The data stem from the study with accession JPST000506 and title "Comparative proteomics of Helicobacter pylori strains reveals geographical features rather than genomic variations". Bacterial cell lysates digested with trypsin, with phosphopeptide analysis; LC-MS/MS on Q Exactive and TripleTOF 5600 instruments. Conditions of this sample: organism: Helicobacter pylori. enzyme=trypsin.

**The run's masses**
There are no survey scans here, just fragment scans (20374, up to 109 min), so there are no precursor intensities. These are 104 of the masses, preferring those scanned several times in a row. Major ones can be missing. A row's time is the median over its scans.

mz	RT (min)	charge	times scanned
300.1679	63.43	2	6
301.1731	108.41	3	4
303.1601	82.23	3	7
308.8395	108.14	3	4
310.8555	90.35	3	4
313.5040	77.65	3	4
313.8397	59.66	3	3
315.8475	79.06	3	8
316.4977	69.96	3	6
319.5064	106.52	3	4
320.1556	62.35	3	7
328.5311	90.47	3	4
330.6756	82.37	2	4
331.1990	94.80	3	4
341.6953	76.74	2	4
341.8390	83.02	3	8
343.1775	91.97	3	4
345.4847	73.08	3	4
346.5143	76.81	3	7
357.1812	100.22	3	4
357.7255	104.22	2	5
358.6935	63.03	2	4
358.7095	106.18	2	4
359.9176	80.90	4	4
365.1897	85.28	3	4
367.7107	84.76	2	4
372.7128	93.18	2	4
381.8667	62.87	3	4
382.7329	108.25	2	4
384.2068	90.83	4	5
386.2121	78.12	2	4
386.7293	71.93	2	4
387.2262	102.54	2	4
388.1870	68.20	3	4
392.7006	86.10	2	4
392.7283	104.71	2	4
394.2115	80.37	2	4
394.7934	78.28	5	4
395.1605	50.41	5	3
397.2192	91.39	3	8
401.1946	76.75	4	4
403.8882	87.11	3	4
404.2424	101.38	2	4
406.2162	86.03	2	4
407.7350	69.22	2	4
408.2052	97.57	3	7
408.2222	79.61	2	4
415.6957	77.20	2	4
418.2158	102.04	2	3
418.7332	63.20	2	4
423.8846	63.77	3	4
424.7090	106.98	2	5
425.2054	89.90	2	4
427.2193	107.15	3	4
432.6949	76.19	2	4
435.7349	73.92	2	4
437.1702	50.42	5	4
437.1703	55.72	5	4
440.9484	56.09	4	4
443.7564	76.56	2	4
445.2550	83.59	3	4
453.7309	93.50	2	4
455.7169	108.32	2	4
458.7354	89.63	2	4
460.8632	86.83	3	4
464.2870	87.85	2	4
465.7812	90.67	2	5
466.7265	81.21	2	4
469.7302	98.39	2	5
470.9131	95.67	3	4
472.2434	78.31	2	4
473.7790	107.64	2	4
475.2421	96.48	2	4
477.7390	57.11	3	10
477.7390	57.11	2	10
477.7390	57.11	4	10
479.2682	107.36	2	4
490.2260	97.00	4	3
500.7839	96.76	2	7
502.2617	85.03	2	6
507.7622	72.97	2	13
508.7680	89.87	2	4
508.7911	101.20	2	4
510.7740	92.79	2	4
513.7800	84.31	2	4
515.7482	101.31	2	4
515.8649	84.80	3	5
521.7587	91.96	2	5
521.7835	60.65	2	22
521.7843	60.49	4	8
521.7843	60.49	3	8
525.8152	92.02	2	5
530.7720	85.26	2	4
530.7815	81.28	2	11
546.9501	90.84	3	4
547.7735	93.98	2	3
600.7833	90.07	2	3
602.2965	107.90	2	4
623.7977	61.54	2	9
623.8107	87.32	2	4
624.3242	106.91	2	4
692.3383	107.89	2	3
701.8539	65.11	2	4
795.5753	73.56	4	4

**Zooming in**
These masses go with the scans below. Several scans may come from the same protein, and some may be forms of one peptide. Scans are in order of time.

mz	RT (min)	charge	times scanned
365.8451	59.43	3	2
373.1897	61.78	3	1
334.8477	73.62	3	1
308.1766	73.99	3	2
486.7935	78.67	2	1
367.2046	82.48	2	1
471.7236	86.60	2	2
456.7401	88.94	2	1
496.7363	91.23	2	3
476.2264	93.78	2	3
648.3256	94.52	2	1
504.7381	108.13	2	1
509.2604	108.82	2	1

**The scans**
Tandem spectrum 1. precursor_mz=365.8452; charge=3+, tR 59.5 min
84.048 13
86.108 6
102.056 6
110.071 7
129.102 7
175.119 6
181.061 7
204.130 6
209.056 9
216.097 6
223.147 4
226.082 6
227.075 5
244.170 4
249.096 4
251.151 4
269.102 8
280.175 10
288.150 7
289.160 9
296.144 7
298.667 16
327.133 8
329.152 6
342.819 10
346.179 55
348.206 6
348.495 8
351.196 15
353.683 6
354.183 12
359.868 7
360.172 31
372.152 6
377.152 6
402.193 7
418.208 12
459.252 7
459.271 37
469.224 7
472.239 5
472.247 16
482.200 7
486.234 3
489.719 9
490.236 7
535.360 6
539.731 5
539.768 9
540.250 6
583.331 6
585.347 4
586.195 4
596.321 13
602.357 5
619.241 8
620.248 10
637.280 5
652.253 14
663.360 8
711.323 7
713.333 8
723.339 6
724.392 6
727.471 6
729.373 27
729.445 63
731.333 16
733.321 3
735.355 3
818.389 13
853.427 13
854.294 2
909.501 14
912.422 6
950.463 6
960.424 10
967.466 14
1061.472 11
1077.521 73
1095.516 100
Candidate peptides:
#1 QNEQHIGNR | confident
From: Protein RecA (recA, P42445)
Annotation:
346.18,y_3
459.27,y_4
360.17,precursor-NH3³⁺
298.67,y_5²⁺
967.47,y_8
596.32,y_5
853.43,y_7
354.18,y_6-NH3²⁺
418.21,y_7-H2O²⁺
620.25,b_5-NH3
289.16,y_2
110.07,imm H
482.20,b_4-H2O
329.15,y_3-NH3
102.06,imm E
950.46,y_8-NH3
724.39,y_6
372.15,b_3
175.12,y_1
226.08,b_2-NH3
637.28,b_5
733.32,b_6-NH3

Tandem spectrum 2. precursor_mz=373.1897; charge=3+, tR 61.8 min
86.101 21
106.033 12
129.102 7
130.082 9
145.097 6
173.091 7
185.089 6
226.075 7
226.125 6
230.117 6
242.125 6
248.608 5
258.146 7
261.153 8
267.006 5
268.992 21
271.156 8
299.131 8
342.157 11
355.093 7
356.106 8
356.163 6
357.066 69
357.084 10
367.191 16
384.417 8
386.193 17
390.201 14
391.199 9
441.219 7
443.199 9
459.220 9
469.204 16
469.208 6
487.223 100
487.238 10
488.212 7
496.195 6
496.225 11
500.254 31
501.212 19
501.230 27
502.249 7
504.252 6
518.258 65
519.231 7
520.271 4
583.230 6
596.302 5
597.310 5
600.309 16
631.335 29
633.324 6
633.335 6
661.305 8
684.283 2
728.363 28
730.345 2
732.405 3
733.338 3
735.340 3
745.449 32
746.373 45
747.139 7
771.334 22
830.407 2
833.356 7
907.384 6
Candidate peptides:
#1 RNDTLQNEK | leaning
#2 RNDTIQNEK | doubtful
The I/L forms fit the peaks equally well.
From: NYN domain-containing protein (BB406_01650, A0A0B2ENM6)
Annotation (first sequence):
487.22,b_4
518.26,y_4
500.25,y_4-H2O
631.34,y_5
728.36,b_6
501.23,y_4-NH3
600.31,b_5
367.19,precursor-H2O³⁺
390.20,y_3
271.16,b_2
129.10,y_1-H2O
258.15,y_2-H2O
469.21,b_4-H2O

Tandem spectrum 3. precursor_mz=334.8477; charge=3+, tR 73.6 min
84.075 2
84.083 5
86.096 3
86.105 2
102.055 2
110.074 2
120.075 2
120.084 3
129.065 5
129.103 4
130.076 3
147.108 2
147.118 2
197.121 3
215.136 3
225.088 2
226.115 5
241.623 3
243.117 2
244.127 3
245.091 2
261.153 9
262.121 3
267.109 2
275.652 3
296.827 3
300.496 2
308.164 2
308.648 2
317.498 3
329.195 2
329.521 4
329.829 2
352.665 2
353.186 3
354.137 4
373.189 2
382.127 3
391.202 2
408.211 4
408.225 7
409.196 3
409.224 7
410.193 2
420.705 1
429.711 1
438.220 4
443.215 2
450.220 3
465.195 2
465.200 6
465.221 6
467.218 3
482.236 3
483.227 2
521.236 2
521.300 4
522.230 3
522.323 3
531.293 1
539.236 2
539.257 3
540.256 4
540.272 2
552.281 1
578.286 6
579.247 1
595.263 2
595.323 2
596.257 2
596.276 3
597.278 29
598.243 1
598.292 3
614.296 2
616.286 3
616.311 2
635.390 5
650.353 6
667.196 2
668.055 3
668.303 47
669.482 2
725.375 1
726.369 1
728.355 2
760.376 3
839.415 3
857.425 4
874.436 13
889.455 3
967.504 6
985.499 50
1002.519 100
Candidate peptides:
#1 KSHEIFNK | fairly confident
From: Leucine--tRNA ligase (leuS, Q9ZJ63)
Annotation:
874.44,y_7
261.15,y_2
408.23,y_3
465.20,b_4-NH3
650.35,y_5
578.29,b_5-NH3
521.30,y_4
857.43,y_7-NH3
129.10,y_1-H2O
839.42,b_7-NH3
244.13,y_2-NH3
86.10,imm L/I
241.62,b_4²⁺
482.24,b_4
102.06,imm E
391.20,y_3-NH3
595.32,b_5
725.38,b_6-NH3

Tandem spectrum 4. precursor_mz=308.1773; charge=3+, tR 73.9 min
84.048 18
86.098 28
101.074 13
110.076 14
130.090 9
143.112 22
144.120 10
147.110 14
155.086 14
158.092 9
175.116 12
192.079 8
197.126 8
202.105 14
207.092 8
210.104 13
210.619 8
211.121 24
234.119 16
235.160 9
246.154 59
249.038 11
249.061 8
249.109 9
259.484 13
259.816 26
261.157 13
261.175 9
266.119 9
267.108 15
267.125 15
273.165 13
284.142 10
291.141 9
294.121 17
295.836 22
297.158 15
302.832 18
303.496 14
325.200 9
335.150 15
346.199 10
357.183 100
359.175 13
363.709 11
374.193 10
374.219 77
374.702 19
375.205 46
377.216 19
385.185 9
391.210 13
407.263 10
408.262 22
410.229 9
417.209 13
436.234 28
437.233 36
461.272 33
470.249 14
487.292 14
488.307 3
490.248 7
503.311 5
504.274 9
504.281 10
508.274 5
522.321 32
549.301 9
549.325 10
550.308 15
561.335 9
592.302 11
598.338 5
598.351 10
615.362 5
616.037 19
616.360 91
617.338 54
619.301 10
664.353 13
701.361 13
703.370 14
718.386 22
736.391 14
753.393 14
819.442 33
Candidate peptides:
#1 [+57.0215]-LHQIQAR | tentative
#2 LH[+57.0215]QIQAR | doubtful
The site of the modification is ambiguous.
From: Trigger factor (tig, P56420), if the peptide is right
Annotation (first sequence):
357.18,y_3-NH3
374.22,y_3
246.15,y_2
86.10,imm L/I
436.23,b_3
374.70,b_6²⁺
487.29,y_4
210.10,b_3-NH3²⁺
175.12,y_1
549.33,b_4
158.09,y_1-NH3
615.36,y_5
598.34,y_5-NH3

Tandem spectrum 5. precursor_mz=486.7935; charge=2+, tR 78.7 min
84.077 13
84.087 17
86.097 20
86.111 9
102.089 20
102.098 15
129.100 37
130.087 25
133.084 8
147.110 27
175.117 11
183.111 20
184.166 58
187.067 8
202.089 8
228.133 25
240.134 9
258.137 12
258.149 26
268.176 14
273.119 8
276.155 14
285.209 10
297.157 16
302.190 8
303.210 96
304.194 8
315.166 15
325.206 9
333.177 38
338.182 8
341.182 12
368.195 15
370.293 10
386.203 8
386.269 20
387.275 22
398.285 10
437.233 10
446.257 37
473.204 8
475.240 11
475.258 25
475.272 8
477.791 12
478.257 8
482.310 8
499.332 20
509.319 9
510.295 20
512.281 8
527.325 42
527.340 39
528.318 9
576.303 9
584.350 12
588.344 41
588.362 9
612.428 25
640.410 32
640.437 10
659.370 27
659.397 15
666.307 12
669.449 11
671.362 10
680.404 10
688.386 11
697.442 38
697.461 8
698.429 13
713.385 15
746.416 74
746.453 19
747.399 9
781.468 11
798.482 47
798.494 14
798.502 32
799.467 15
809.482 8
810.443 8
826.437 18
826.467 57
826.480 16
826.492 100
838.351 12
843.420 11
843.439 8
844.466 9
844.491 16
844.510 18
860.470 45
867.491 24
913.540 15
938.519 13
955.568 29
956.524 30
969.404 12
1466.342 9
Candidate peptides:
#1 RKLELGEK | fairly confident
From: Malate:quinone oxidoreductase (mqo, O24913)
Annotation:
798.48,y_7-H2O
527.33,b_4
333.18,y_3
697.44,b_6
446.26,y_4
129.10,y_1-H2O
640.41,b_5
147.11,y_1
258.15,y_2-H2O
130.09,y_1-NH3
86.10,imm L/I
499.33,a_4
510.30,b_4-NH3
826.48,b_7
315.17,y_3-H2O
799.47,y_7-NH3
276.16,y_2
268.18,b_2-NH3
477.79,precursor-H2O²⁺
688.39,y_6
370.29,a_3
671.36,y_6-NH3
680.40,b_6-NH3
398.29,b_3
509.32,b_4-H2O

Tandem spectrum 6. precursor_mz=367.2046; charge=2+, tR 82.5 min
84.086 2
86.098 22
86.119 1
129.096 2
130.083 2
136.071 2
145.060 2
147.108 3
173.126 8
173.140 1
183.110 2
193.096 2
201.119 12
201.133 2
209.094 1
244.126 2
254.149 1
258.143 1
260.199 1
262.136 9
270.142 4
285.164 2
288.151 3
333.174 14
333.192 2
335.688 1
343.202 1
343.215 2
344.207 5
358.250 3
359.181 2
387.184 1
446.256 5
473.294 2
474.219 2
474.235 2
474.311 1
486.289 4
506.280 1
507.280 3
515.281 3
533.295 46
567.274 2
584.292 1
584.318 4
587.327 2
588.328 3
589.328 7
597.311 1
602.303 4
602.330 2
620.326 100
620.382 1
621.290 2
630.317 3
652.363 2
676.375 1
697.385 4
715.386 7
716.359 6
Candidate peptides:
#1 ISSLADK | confident
From: GTPase Der (der, O25505)
Annotation:
620.33,y_6
533.30,y_5
86.10,imm L/I
333.17,y_3
201.12,b_2
262.14,y_2
173.13,a_2
446.26,y_4
602.30,y_6-H2O
270.14,b_3-H2O
515.28,y_5-H2O
288.15,b_3
183.11,b_2-H2O
130.08,y_1-NH3
244.13,y_2-H2O
258.14,y_5-H2O²⁺
387.18,internal SLAD

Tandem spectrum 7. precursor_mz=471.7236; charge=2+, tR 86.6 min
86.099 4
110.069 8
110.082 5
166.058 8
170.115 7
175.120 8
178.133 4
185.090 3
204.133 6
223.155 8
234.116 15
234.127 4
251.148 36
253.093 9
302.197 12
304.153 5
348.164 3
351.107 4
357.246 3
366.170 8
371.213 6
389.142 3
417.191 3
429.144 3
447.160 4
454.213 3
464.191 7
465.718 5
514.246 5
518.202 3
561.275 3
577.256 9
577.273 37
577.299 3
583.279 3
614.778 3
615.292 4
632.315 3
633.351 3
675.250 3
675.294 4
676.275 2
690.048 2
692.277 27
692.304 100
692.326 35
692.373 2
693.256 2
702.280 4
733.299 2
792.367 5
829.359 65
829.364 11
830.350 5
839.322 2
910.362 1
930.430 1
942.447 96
Candidate peptides:
#1 IHDLC[+57.0215]ER | confident
From: Ni/Fe hydrogenase (BIZ48_03020, A0A1Q9J9Y9)
Annotation:
692.30,y_5
942.45,precursor
577.27,y_4
251.15,b_2
829.36,y_6
175.12,y_1
366.17,b_3
223.16,a_2
110.07,imm H
464.19,y_3
86.10,imm L/I
447.16,y_3-NH3
348.16,b_3-H2O

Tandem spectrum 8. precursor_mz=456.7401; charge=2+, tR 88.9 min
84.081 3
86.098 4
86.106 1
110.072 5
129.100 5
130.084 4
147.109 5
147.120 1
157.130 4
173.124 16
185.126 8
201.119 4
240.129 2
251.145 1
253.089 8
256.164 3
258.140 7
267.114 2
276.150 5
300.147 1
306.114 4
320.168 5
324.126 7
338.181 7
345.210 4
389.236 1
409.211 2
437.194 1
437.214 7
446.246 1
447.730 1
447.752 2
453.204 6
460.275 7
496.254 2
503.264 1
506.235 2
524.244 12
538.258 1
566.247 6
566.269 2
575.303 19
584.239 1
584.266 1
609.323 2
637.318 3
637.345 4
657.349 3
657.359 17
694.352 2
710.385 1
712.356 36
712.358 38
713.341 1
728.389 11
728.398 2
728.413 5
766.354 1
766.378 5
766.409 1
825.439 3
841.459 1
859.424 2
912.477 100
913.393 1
Candidate peptides:
#1 SLHDAIEK | confident
From: Ni/Fe hydrogenase (BIZ48_03020, A0A1Q9J9Y9)
Annotation:
912.48,precursor
712.36,y_6
575.30,y_5
173.12,a_2
524.24,b_5
437.21,internal LHDA
324.13,internal HDA
338.18,b_3
258.14,y_2-H2O
460.28,y_4
453.20,b_4
110.07,imm H
276.15,y_2
147.11,y_1
129.10,y_1-H2O
320.17,b_3-H2O
766.38,b_7
130.08,y_1-NH3
201.12,b_2
86.10,imm L/I
637.32,b_6
825.44,y_7
84.08,imm K-NH3
506.24,b_5-H2O
694.35,y_6-H2O
389.24,y_3
447.73,precursor-H2O²⁺
Probable co-eluting peptide: ALAPNTPTK, charge 2, m/z 456.76; its peaks: b_2 185.13, b_3 256.16, y_3 345.21, y_6 657.35, y_7 728.39, b_8 766.41

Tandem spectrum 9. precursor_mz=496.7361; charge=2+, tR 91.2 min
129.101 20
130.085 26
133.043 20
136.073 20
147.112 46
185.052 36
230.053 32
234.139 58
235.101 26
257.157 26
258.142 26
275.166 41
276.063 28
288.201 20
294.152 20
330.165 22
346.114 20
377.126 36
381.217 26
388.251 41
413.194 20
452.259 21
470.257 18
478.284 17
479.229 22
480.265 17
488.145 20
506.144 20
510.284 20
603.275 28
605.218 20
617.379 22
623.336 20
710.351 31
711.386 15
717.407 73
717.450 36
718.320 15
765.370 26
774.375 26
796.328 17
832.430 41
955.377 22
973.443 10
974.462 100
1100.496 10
Candidate peptides:
#1 C[+57.0215]DTEVIQK | confident
From: Leucine--tRNA ligase (leuS, Q9ZJ63)
Annotation:
717.41,y_6
147.11,y_1
275.17,y_2
388.25,y_3
832.43,y_7
276.06,b_2
257.16,y_2-H2O
130.09,y_1-NH3
258.14,y_2-NH3
330.17,internal TEV
129.10,y_1-H2O
133.04,a_1
488.15,b_4-H2O
506.14,b_4
605.22,b_5
470.26,internal EVIQ

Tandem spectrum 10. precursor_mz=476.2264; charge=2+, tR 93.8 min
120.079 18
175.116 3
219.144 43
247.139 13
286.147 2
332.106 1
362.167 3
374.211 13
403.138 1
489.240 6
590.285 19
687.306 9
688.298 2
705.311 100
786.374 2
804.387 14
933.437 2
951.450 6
Candidate peptides:
#1 FVDTDAQR | confident
From: a variant or close relative of Trigger factor (tig, P56420)
Annotation:
705.31,y_6
219.14,a_2
590.29,y_5
120.08,imm F
804.39,y_7
374.21,y_3
247.14,b_2
687.31,y_6-H2O
489.24,y_4
951.45,precursor
362.17,b_3
175.12,y_1
688.30,y_6-NH3
286.15,y_2-NH3
786.37,y_7-H2O
332.11,internal DTD

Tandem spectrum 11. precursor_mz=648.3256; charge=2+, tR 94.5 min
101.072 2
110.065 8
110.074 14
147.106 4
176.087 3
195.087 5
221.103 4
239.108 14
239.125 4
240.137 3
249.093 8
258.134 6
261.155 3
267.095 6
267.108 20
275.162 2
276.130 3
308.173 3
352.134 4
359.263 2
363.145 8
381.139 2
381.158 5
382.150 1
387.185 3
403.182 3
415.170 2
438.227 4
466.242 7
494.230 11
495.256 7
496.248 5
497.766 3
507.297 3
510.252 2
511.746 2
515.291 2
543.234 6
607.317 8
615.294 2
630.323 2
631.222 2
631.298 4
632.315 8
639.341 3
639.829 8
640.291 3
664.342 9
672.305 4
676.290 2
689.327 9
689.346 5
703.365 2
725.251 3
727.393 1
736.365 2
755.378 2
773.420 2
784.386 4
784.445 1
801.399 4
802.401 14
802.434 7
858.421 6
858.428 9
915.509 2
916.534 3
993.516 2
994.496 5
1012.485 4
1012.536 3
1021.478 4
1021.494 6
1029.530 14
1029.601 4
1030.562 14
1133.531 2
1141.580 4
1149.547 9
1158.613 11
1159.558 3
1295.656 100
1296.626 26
Candidate peptides:
#1 HENIIGHGYQK | confident
From: a variant or close relative of Malate:quinone oxidoreductase (mqo, O24913)
Annotation:
1295.66,precursor
267.11,b_2
1029.53,y_9
494.23,b_4
1158.61,y_10
1149.55,b_10
664.34,b_6
607.32,b_5
632.32,y_5
363.15,b_3-H2O
466.24,a_4
495.26,y_4
802.43,y_7
858.42,b_8
381.16,b_3
689.35,y_6
1141.58,y_10-NH3
784.39,b_7-NH3
801.40,b_7
1021.48,b_9
438.23,y_3
672.31,y_6-NH3
308.17,internal IGH
1012.54,y_9-NH3
101.07,imm Q
615.29,y_5-NH3
415.17,internal GHGY
915.51,y_8

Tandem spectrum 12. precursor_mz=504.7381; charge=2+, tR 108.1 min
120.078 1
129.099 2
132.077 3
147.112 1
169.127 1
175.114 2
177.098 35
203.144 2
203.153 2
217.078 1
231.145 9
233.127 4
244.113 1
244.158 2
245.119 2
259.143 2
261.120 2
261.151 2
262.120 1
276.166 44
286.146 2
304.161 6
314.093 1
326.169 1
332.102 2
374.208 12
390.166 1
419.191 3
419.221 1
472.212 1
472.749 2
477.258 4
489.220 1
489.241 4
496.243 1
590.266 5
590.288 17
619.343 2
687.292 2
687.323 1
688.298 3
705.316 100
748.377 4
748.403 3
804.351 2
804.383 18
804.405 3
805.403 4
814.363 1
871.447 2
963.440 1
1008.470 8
Relative to scan 10, this peptide measures about 57.02 Da heavier. The peaks in common include that scan's y_4, y_5, y_6 and y_7. Shifted by that mass: that scan's b_2 to 304.16, b_3 to 419.19.
Candidate peptides:
#1 [+57.0215]-FVDTDAQR | fairly confident
From: a variant or close relative of Trigger factor (tig, P56420)
Annotation:
705.32,y_6
804.38,y_7
590.29,y_5
1008.47,precursor
304.16,b_2
489.24,y_4
419.19,b_3
688.30,b_6-H2O
472.21,y_4-NH3

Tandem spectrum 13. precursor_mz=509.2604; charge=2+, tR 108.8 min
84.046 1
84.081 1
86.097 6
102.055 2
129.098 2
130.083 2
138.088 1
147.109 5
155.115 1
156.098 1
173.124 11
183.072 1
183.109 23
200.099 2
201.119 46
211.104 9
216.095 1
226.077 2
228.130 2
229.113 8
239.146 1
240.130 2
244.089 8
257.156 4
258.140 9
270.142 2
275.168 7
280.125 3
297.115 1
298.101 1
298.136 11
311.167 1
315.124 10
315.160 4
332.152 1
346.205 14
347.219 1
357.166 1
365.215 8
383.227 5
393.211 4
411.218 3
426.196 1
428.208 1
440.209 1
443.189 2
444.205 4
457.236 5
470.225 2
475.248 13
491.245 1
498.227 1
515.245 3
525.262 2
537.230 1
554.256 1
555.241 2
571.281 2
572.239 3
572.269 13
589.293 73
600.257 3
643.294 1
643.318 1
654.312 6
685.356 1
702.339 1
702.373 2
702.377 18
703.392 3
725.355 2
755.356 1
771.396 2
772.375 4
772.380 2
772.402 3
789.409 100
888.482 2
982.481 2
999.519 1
Candidate peptides:
#1 EVSLNEAQK | confident
From: a variant or close relative of Leucine--tRNA ligase (leuS, Q9ZJ63)
Annotation:
789.41,y_7
589.29,y_5
702.38,y_6
346.21,y_3
475.25,y_4
572.27,y_5-NH3
298.14,b_3-H2O
211.10,b_2-H2O
258.14,y_2-NH3
275.17,y_2
654.31,b_6-H2O
86.10,imm L/I
457.24,y_4-H2O
444.21,internal SLNE
411.22,b_4-H2O
525.26,b_5-H2O
772.38,y_7-NH3
443.19,internal NEAQ
571.28,y_5-H2O
888.48,y_8
771.40,y_7-H2O
725.36,b_7-H2O
102.06,a_1
685.36,y_6-NH3
84.05,imm E-H2O
84.08,imm K-NH3

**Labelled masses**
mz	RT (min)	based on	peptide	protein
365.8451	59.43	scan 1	QNEQHIGNR	recA
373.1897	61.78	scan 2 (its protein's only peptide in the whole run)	RNDTLQNEK (I or L uncertain)	NYN domain-containing protein (A0A0B2ENM6) (rests on one peptide)
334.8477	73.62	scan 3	KSHEIFNK	leuS
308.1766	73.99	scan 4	[+57.0215]-LHQIQAR (only a guess)	tig, if the peptide is right
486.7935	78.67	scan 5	RKLELGEK	mqo
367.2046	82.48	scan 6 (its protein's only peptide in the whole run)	ISSLADK	der (rests on one peptide)
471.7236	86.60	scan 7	IHDLC[+57.0215]ER	Ni/Fe hydrogenase (A0A1Q9J9Y9)
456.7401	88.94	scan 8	SLHDAIEK	Ni/Fe hydrogenase (A0A1Q9J9Y9)
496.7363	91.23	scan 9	C[+57.0215]DTEVIQK	leuS
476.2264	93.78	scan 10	FVDTDAQR	a variant or close relative of tig
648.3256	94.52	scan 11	HENIIGHGYQK	a variant or close relative of mqo
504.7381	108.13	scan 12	[+57.0215]-FVDTDAQR	a variant or close relative of tig
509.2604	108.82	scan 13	EVSLNEAQK	a variant or close relative of leuS

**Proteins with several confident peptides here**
- Scans 3, 9 and 13: 3 peptides of Leucine--tRNA ligase (leuS, Q9ZJ63) or of its close relatives.
- Scans 5 and 11: 2 peptides of Malate:quinone oxidoreductase (mqo, O24913) or of its close relatives.
- Scans 7 and 8: 2 peptides of Ni/Fe hydrogenase (BIZ48_03020, A0A1Q9J9Y9). These scans cover residues 128-135 and 255-261 of its 384 residues.